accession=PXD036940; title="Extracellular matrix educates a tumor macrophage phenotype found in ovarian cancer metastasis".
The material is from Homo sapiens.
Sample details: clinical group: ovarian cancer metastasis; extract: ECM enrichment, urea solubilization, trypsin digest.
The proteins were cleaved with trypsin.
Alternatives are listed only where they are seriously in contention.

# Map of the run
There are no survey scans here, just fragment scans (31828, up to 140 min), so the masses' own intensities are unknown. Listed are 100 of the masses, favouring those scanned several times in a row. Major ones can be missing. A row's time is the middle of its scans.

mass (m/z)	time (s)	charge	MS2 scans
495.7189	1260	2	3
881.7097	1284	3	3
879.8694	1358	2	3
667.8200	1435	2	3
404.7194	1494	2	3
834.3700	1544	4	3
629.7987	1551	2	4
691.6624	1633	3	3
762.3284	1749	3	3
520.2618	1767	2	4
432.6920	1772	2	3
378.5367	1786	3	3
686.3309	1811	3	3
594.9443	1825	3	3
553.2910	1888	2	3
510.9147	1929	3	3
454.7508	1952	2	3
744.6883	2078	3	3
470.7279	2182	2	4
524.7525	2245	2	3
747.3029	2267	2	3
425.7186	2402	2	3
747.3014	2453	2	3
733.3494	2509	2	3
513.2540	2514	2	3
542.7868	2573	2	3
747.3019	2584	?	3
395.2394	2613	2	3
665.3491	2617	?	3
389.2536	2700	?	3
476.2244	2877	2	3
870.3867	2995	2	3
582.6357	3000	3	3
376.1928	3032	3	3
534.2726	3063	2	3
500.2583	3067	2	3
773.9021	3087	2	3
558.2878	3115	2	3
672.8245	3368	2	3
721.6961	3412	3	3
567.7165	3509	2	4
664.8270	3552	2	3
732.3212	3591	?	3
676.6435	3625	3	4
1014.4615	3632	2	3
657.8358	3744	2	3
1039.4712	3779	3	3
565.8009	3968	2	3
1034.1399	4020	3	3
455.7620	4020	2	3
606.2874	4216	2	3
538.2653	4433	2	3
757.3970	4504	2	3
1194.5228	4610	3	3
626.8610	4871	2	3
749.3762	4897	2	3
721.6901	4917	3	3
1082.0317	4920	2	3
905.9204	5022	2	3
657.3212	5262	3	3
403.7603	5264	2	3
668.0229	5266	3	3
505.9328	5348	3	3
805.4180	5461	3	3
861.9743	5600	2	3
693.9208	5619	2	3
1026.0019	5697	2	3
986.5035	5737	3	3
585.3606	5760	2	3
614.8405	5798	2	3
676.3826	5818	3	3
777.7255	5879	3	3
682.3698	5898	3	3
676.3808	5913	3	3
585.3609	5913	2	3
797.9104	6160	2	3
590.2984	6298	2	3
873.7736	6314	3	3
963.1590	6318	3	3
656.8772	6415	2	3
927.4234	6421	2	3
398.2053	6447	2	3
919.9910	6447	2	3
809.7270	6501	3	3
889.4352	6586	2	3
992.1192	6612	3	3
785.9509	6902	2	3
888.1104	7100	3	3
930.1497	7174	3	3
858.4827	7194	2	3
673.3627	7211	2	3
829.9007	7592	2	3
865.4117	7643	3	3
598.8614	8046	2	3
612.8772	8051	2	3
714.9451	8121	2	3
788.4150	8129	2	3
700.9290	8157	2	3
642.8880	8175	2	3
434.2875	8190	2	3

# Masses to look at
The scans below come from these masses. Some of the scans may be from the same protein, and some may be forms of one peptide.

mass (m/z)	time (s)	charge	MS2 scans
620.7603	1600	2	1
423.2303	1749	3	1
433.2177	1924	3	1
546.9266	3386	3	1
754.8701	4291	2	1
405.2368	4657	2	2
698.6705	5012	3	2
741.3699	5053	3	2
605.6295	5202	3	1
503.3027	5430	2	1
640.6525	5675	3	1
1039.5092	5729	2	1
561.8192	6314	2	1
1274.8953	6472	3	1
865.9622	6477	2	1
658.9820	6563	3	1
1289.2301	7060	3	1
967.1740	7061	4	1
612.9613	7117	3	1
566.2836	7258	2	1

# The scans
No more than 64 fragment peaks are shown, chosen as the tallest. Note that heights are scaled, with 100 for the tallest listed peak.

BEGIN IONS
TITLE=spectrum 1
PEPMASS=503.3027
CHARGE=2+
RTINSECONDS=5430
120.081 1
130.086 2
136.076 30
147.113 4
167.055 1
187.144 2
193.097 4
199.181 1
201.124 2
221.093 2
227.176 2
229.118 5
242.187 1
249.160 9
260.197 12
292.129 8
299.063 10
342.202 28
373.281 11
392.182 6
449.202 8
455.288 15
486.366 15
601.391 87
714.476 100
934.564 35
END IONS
Top candidate: AGYIDIILK
Conf.: very strong, 99%
Interpreted peaks: 714.476 -> y6, 601.391 -> y5, 934.564 -> y8, 136.076 -> imm Y, 342.202 -> int(IDI), 486.366 -> y4, 455.288 -> int(IDII), 260.197 -> y2, 373.281 -> y3, 292.129 -> b3, 449.202 -> int(GYID), 392.182 -> int(YID), 229.118 -> int(ID), 147.113 -> y1, 193.097 -> int(GY-28), 227.176 -> int(II), 201.124 -> int(ID-28), 130.086 -> y1-17, 221.093 -> int(GY), 242.187 -> y2-18, 199.181 -> int(II-28)

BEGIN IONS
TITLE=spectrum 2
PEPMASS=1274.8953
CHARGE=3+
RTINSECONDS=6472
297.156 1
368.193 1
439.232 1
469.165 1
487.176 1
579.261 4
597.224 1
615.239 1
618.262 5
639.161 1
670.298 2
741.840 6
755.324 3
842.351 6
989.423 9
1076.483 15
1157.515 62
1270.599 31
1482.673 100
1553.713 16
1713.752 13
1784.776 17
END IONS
Top candidate: GDQDAGAC(cam)EVNPLAC(cam)LPQAAAC(cam)APDLPAFSHGGFSHN
Conf.: strong, 90%
Interpreted peaks: 1482.673 -> y14, 1157.515 -> y11, 1270.599 -> y12, 1784.776 -> y17, 1553.713 -> y15, 1076.483 -> y21^2, 1713.752 -> y16, 989.423 -> y9, 741.840 -> y14^2, 842.351 -> y8, 618.262 -> y6, 579.261 -> y11^2, 755.324 -> y7, 615.239 -> b7, 487.176 -> b5, 297.156 -> int(PQA), 439.232 -> int(PQAAA), 597.224 -> b7-18, 368.193 -> int(PQAA), 469.165 -> b5-18

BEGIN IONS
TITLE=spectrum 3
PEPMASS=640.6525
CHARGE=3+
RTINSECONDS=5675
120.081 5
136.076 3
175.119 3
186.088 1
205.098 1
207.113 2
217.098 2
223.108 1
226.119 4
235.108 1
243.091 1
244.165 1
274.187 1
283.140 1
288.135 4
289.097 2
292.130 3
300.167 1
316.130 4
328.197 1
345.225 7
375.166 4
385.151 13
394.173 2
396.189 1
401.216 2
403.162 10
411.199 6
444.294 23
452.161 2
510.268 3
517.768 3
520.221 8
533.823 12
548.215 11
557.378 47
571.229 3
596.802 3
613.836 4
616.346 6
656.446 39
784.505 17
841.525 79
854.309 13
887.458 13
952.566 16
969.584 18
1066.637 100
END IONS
Top candidate: (pyro)-QGFSYQC(cam)PQGQVIVAVR
Conf.: very strong, 99%
Interpreted peaks: 1066.637 -> y10, 841.525 -> y8, 557.378 -> y5, 656.446 -> y6, 444.294 -> y4, 969.584 -> y9, 784.505 -> y7, 952.566 -> y9-17, 385.151 -> b4-18, 854.309 -> b7, 533.823 -> y10^2, 548.215 -> b5-18, 403.162 -> b4, 345.225 -> y3, 411.199 -> int(PQGQ), 120.081 -> imm F, 613.836 -> y11^2, 316.130 -> b3, 226.119 -> int(PQ), 288.135 -> a3, 375.166 -> a4, 136.076 -> imm Y, 292.130 -> int(YQ), 510.268 -> int(PQGQV), 175.119 -> y1, 217.098 -> int(FS-18), 207.113 -> int(FS-28), 452.161 -> int(YQC(cam)), 289.097 -> int(QC(cam)), 328.197 -> y3-17, 205.098 -> int(GF), 235.108 -> int(FS), 283.140 -> int(PQG), 186.088 -> int(QG), 274.187 -> y2

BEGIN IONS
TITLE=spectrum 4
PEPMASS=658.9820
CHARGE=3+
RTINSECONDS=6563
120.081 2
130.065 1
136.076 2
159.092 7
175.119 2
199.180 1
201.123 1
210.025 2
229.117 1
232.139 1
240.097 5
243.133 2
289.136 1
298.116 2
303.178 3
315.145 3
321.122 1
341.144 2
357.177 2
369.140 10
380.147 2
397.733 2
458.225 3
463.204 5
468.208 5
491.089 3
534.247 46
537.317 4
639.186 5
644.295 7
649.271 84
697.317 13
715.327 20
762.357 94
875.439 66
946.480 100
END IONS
Top candidate: EQEVSAAWQALLDAC(cam)AGR
Conf.: very strong, 99%
Interpreted peaks: 946.480 -> y9, 762.357 -> y7, 649.271 -> y6, 875.439 -> y8, 534.247 -> y5, 715.327 -> b7, 697.317 -> b7-18, 369.140 -> b3-18, 159.092 -> imm W, 644.295 -> b6, 240.097 -> b2-18, 468.208 -> b4-18, 463.204 -> y4, 315.145 -> int(WQ), 303.178 -> y3, 175.119 -> y1, 357.177 -> int(QEV), 201.123 -> int(EV-28), 229.117 -> int(EV), 232.139 -> y2

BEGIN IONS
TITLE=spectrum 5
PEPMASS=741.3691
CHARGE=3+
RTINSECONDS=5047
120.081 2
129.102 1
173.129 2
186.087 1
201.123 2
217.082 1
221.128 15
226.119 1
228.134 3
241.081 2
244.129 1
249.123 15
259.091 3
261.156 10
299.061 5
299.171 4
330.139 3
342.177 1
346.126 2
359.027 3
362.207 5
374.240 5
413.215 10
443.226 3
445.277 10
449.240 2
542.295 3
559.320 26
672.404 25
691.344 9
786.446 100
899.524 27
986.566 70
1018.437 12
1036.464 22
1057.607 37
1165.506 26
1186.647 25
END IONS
Top candidate: TFLSGGQSEEEASINLNAINK
Conf.: very strong, 99%
Interpreted peaks: 786.446 -> y7, 986.566 -> y9, 1057.607 -> y10, 899.524 -> y8, 1165.506 -> b11, 559.320 -> y5, 1186.647 -> y11, 672.404 -> y6, 1036.464 -> b10, 249.123 -> b2, 221.128 -> a2, 1018.437 -> b10-18, 413.215 -> int(NLNA), 445.277 -> y4, 261.156 -> y2, 691.344 -> b7, 362.207 -> b3, 374.240 -> y3, 299.171 -> int(LNA), 542.295 -> y5-17, 228.134 -> int(IN), 330.139 -> int(SGGQ), 259.091 -> int(EE), 173.129 -> int(LS-28), 241.081 -> int(EE-18), 201.123 -> int(LS), 449.240 -> b4, 346.126 -> int(SEE), 120.081 -> imm F, 129.102 -> y1-18, 244.129 -> y2-17, 217.082 -> int(SE), 186.087 -> int(GQ), 342.177 -> int(NLN)

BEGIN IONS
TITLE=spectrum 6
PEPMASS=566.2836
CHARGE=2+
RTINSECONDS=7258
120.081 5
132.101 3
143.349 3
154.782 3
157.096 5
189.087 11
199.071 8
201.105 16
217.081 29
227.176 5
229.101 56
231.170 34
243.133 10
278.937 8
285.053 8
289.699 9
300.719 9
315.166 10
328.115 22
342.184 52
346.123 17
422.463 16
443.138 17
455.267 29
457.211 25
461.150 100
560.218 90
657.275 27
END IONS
Top candidate: DTEDVPMILV
Conf.: very strong, 99%
Interpreted peaks: 461.150 -> b4, 560.218 -> b5, 229.101 -> int(PM), 342.184 -> int(PMI), 231.170 -> y2, 217.081 -> b2, 455.267 -> int(PMIL), 657.275 -> b6, 328.115 -> b3-18, 346.123 -> b3, 443.138 -> b4-18, 201.105 -> int(PM-28), 189.087 -> a2, 199.071 -> b2-18, 227.176 -> int(IL)

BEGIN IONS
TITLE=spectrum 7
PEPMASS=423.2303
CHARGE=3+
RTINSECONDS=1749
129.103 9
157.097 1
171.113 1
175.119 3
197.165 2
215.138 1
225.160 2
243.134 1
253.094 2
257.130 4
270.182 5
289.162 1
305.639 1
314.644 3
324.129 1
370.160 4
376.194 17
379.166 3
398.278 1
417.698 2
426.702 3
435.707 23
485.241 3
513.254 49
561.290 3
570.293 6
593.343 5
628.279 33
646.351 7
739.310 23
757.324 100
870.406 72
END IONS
Top candidate: KLGVIEDHSNR
Conf.: very strong, 99%
Interpreted peaks: 757.324 -> y6, 870.406 -> y7, 513.254 -> y4, 628.279 -> y5, 739.310 -> y6-18, 435.707 -> y7^2, 376.194 -> y3, 129.103 -> int(GV-28), 570.293 -> y10^2, 270.182 -> int(LGV), 370.160 -> y6-18^2, 257.130 -> y4^2, 561.290 -> y10-18^2, 426.702 -> y7-18^2, 379.166 -> y6^2, 314.644 -> y5^2, 485.241 -> y8^2, 175.119 -> y1, 253.094 -> int(DH), 225.160 -> b2-17, 215.138 -> int(IE-28), 243.134 -> int(IE), 398.278 -> b4, 305.639 -> y5-18^2, 157.097 -> int(GV), 171.113 -> int(LG), 289.162 -> y2

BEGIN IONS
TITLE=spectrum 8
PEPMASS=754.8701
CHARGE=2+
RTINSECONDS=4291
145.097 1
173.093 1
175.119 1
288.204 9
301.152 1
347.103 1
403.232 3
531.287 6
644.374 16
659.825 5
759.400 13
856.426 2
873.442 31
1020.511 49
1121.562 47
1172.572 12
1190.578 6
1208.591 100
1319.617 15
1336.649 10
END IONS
Top candidate: TAQSTFNDLQDLR
Conf.: very strong, 99%
Interpreted peaks: 1208.591 -> y10, 1020.511 -> y8, 1121.562 -> y9, 873.442 -> y7, 644.374 -> y5, 1319.617 -> y11-17, 759.400 -> y6, 1336.649 -> y11, 288.204 -> y2, 1190.578 -> y10-18, 531.287 -> y4, 659.825 -> y11-18^2, 403.232 -> y3, 173.093 -> b2, 145.097 -> a2, 301.152 -> b3, 175.119 -> y1

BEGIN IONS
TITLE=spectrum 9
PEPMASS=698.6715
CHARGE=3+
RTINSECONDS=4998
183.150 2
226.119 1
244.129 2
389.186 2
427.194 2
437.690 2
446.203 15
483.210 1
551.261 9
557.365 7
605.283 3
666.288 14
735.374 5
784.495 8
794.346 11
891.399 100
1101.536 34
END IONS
Top candidate: IQM(ox)LSFAGEPLPQN(deam)SSMAR
Conf.: strong, 85%
Interpreted peaks: 891.399 -> y8, 1101.536 -> y10, 446.203 -> y8^2, 666.288 -> y6, 794.346 -> y7, 551.261 -> y5, 389.186 -> b3, 437.690 -> y8-17^2, 226.119 -> int(PQ)

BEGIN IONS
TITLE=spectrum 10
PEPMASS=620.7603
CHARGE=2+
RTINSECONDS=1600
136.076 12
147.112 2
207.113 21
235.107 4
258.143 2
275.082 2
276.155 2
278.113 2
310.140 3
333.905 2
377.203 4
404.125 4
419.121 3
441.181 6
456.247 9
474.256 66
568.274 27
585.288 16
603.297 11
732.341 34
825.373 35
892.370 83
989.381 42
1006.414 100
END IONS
Top candidate: AYNC(cam)EEPTEK
Conf.: very strong, 99%
Interpreted peaks: 1006.414 -> y8, 892.370 -> y7, 474.256 -> y4, 989.381 -> y8-17, 732.341 -> y6, 207.113 -> a2, 585.288 -> y5-18, 136.076 -> imm Y, 603.297 -> y5, 456.247 -> y4-18, 377.203 -> y3, 235.107 -> b2, 404.125 -> int(NC(cam)E), 419.121 -> int(C(cam)EE), 275.082 -> int(NC(cam)), 278.113 -> int(YN), 258.143 -> y2-18, 276.155 -> y2, 147.112 -> y1

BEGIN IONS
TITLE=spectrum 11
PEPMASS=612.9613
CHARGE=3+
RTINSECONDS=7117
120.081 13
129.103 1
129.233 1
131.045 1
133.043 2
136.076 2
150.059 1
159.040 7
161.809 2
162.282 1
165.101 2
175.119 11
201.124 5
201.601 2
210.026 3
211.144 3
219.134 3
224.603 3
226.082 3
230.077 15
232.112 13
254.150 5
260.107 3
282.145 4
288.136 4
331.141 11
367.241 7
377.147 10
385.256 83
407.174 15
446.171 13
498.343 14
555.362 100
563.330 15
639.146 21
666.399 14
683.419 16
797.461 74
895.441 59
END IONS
Top candidate: (carb)-DAFC(cam)VFEQNQGLPLR
Conf.: strong, 85%
Interpreted peaks: 555.362 -> y5, 385.256 -> y3, 797.461 -> y7, 683.419 -> y6, 230.077 -> b2, 407.174 -> int(FC(cam)V), 666.399 -> y6-17, 498.343 -> y4, 120.081 -> imm F, 232.112 -> int(C(cam)V-28), 175.119 -> y1, 377.147 -> b3, 159.040 -> b1, 260.107 -> int(C(cam)V), 211.144 -> int(LP), 133.043 -> imm C(cam), 131.045 -> a1

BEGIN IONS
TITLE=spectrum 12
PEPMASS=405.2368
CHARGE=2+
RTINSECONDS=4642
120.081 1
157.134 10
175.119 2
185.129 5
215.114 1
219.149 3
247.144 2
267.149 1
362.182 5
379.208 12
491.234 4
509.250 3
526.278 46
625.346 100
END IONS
Top candidate: AIVFFGR
Conf.: very strong, 99%
Interpreted peaks: 625.346 -> y5, 526.278 -> y4, 379.208 -> y3, 157.134 -> a2, 185.129 -> b2, 362.182 -> y3-17, 509.250 -> y4-17, 219.149 -> int(VF-28), 247.144 -> int(VF), 175.119 -> y1, 120.081 -> imm F, 215.114 -> y2-17

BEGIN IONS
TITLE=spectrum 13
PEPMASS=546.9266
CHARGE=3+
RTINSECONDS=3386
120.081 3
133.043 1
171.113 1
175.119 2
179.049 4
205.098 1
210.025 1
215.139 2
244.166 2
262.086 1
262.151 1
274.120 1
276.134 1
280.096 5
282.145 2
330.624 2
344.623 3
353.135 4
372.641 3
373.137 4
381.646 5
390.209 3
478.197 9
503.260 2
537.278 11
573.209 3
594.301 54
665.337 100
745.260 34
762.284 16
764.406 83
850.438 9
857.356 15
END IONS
Top candidate: QTC(cam)SNNGLVAGFQSR
Conf.: very strong, 99%
Interpreted peaks: 665.337 -> y6, 764.406 -> y7, 594.301 -> y5, 745.260 -> b7-17, 762.284 -> b7, 857.356 -> b8-18, 537.278 -> y4, 573.209 -> b5-18, 120.081 -> imm F, 390.209 -> y3, 175.119 -> y1, 262.086 -> int(TC(cam)), 276.134 -> int(FQ), 262.151 -> y2, 205.098 -> int(GF), 171.113 -> int(GL), 133.043 -> imm C(cam)

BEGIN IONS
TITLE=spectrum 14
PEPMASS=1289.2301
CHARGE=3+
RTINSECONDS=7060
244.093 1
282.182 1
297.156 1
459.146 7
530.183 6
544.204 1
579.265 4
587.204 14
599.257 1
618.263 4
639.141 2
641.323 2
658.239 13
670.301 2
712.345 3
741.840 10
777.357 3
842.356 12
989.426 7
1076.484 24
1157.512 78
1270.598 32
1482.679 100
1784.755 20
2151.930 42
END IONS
Top candidate: (carb)-GDQDAGAC(cam)EVNPLAC(cam)LPQAAAC(cam)APDLPAFSHGGFSHN
Conf.: weak, 40%
Interpreted peaks: 1482.679 -> y14, 1157.512 -> y11, 2151.930 -> y21, 1270.598 -> y12, 1076.484 -> y21^2, 1784.755 -> y17, 587.204 -> b6, 658.239 -> b7, 842.356 -> y8, 741.840 -> y14^2, 459.146 -> b4, 989.426 -> y9, 530.183 -> b5, 618.263 -> y6, 579.265 -> y11^2, 777.357 -> y15^2, 641.323 -> int(PDLPAF), 599.257 -> int(PQAAAC(cam)), 244.093 -> int(DQ), 297.156 -> int(PQA), 282.182 -> int(PLA)

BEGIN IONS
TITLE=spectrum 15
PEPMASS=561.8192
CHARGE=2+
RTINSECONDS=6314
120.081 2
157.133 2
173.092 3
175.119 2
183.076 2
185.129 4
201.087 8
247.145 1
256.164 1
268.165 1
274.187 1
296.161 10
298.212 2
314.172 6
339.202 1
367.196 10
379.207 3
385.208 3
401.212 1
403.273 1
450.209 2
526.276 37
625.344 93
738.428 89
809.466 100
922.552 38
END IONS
Against scan 12, the neutral mass is about 313.16 Da heavier. Shared peaks include scan 12's y1, y3, y4 and y5.
Top candidate: EALAIVFFGR
Conf.: very strong, 99%
Interpreted peaks: 809.466 -> y7, 625.344 -> y5, 738.428 -> y6, 922.552 -> y8, 526.276 -> y4, 296.161 -> b3-18, 367.196 -> b4-18, 201.087 -> b2, 314.172 -> b3, 185.129 -> int(AL), 379.207 -> y3, 385.208 -> b4, 173.092 -> a2, 175.119 -> y1, 157.133 -> int(AL-28), 183.076 -> b2-18, 120.081 -> imm F, 298.212 -> int(LAI), 256.164 -> int(ALA), 247.145 -> int(VF)

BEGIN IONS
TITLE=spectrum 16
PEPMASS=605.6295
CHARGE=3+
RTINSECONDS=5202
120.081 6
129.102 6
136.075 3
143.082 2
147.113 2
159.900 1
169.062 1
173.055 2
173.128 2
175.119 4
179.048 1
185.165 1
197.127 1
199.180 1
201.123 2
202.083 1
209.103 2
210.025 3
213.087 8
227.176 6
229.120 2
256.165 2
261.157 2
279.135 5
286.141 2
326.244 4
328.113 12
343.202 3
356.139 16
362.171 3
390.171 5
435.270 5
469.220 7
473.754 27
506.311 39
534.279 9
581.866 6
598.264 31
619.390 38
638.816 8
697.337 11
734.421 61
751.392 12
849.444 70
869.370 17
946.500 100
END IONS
Top candidate: AHM(ox)LEVGDPDDLAFLR
Conf.: very strong, 99%
Interpreted peaks: 946.500 -> y8, 849.444 -> y7, 734.421 -> y6, 506.311 -> y4, 619.390 -> y5, 598.264 -> b5, 473.754 -> y8^2, 869.370 -> b8, 356.139 -> b3, 328.113 -> int(DPD), 697.337 -> b6, 213.087 -> int(DP), 469.220 -> b4, 120.081 -> imm F, 435.270 -> y3, 390.171 -> int(M(ox)LE), 175.119 -> y1, 286.141 -> int(EVG), 209.103 -> b2, 201.123 -> int(EV-28), 173.055 -> int(GD), 229.120 -> int(EV)

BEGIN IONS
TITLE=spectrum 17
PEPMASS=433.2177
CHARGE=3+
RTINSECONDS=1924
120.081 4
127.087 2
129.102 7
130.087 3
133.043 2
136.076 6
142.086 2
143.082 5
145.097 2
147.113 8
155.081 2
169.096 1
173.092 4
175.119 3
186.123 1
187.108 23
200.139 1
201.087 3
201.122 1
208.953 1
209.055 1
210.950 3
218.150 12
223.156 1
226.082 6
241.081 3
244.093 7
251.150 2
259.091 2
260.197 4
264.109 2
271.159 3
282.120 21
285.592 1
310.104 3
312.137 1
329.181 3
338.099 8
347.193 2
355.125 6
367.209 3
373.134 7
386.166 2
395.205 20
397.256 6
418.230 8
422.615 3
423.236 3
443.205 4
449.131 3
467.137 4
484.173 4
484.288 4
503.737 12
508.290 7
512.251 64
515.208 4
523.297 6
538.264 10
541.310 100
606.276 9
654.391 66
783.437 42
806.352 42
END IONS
Top candidate: AAENEEIGSHIK
Conf.: very strong, 99%
Interpreted peaks: 541.310 -> y5, 654.391 -> y6, 783.437 -> y7, 282.120 -> int(GSH), 395.205 -> int(IGSH), 147.113 -> y1, 129.102 -> y1-18, 373.134 -> int(ENE), 244.093 -> int(EN), 226.082 -> int(EN-18), 397.256 -> y3, 523.297 -> y5-18, 355.125 -> int(ENE-18), 143.082 -> b2, 173.092 -> int(AE-28), 515.208 -> b5, 260.197 -> y2, 484.288 -> y4, 130.087 -> y1-17, 201.087 -> int(AE), 241.081 -> int(EE-18), 271.159 -> y5^2, 264.109 -> int(GSH-18), 386.166 -> b4, 251.150 -> int(HI), 259.091 -> int(EE), 223.156 -> int(HI-28)

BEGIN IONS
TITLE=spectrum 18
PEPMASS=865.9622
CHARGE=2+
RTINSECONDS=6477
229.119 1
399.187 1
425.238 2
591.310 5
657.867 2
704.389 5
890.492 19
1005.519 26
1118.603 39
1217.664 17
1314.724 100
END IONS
Top candidate: LDSTPVLDSVLSESLR
Conf.: very strong, 99%
Interpreted peaks: 1314.724 -> y12, 1118.603 -> y10, 1005.519 -> y9, 890.492 -> y8, 1217.664 -> y11, 704.389 -> y6, 591.310 -> y5, 657.867 -> y12^2, 425.238 -> int(PVLD), 229.119 -> b2, 399.187 -> b4-18

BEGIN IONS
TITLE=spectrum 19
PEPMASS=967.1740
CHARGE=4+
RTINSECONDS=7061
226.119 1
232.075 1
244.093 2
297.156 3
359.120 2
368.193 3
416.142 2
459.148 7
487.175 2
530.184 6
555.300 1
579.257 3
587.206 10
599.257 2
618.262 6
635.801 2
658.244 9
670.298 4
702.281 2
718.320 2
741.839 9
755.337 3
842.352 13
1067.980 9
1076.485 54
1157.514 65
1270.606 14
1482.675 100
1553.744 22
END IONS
Top candidate: (carb)-GDQDAGAC(cam)EVNPLAC(cam)LPQAAAC(cam)APDLPAFSHGGFSHN
Conf.: very weak, 35%
Interpreted peaks: 1482.675 -> y14, 1157.514 -> y11, 1076.485 -> y21^2, 1270.606 -> y12, 842.352 -> y8, 587.206 -> b6, 1067.980 -> y21-17^2, 741.839 -> y14^2, 658.244 -> b7, 459.148 -> b4, 530.184 -> b5, 618.262 -> y6, 579.257 -> y11^2, 297.156 -> int(PQA), 368.193 -> int(PQAA), 635.801 -> y12^2, 359.120 -> int(DQD), 599.257 -> int(PQAAAC(cam)), 244.093 -> int(DQ), 226.119 -> int(PQ), 232.075 -> int(AC(cam))

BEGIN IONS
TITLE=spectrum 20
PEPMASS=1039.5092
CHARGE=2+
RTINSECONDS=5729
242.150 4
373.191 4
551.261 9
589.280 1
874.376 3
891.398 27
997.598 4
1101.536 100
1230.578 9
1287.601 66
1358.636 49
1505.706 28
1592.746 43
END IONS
Compared with scan 9, this peptide measures about 15.99 Da lighter. Recurring here: scan 9's y5, y8 and y10. Shifted by that mass: scan 9's b3 to 373.191.
Top candidate: IQMLSFAGEPLPQN(deam)SSMAR
Conf.: moderate, 75%
Alternatives: IQMLSFAGEPLPQ(deam)NSSMAR, very weak, 20%
The site of the modification is ambiguous.
Interpreted peaks for the leading candidate: 1101.536 -> y10, 1287.601 -> y12, 1358.636 -> y13, 1592.746 -> y15, 1505.706 -> y14, 891.398 -> y8, 1230.578 -> y11, 551.261 -> y5, 373.191 -> b3, 242.150 -> b2, 874.376 -> y8-17

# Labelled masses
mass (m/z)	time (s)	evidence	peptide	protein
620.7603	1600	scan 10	AYNC(cam)EEPTEK	PRDX6
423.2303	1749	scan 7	KLGVIEDHSNR	HSP90B1 (or a close relative)
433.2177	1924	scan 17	AAENEEIGSHIK	TLN1
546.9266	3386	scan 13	QTC(cam)SNNGLVAGFQSR	DPT
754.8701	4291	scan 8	TAQSTFNDLQDLR	RAP1A (or a close relative)
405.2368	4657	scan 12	AIVFFGR	AOC3
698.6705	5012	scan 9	IQM(ox)LSFAGEPLPQN(deam)SSMAR	AOC3
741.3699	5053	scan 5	TFLSGGQSEEEASINLNAINK	ALDOA
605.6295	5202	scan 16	AHM(ox)LEVGDPDDLAFLR	MOGS
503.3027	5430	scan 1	AGYIDIILK	TLN1 (or a close relative)
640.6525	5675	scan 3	(pyro)-QGFSYQC(cam)PQGQVIVAVR	DPT
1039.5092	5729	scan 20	IQMLSFAGEPLPQN(deam)SSMAR (site uncertain)	AOC3
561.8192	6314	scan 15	EALAIVFFGR	AOC3
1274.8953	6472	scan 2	GDQDAGAC(cam)EVNPLAC(cam)LPQAAAC(cam)APDLPAFSHGGFSHN	AOC3
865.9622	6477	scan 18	LDSTPVLDSVLSESLR	PTGIS
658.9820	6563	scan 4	EQEVSAAWQALLDAC(cam)AGR	SPTB
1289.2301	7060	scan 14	(carb)-GDQDAGAC(cam)EVNPLAC(cam)LPQAAAC(cam)APDLPAFSHGGFSHN (only a guess)	AOC3, if the peptide is right
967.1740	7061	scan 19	(carb)-GDQDAGAC(cam)EVNPLAC(cam)LPQAAAC(cam)APDLPAFSHGGFSHN (only a guess)	AOC3, if the peptide is right
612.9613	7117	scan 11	(carb)-DAFC(cam)VFEQNQGLPLR	AOC3
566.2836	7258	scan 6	DTEDVPMILV	RAP1A

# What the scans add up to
- Scans 1 and 17: 2 peptides of Talin-1 (TLN1, Q9Y490). These scans cover residues 393-401 and 1906-1917 of its 2541 residues. 1 of the peptides could also come from a close relative.
- Scans 2, 9, 11, 12, 15 and 20: 5 peptides of Amine oxidase [copper-containing] 3 (AOC3, Q16853). These scans cover residues 123-132, 427-441, 605-623 and 727-763 of its 763 residues. Scans 14 and 19 may belong here too.
- Scans 3 and 13: 2 peptides of Dermatopontin (DPT, Q07507). These scans cover residues 44-60 and 104-118 of its 201 residues.
- Scans 6 and 8: 2 peptides of Ras-related protein Rap-1A (RAP1A, P62834). These scans cover residues 85-97 and 105-114 of its 184 residues. 1 of the peptides could also come from a close relative.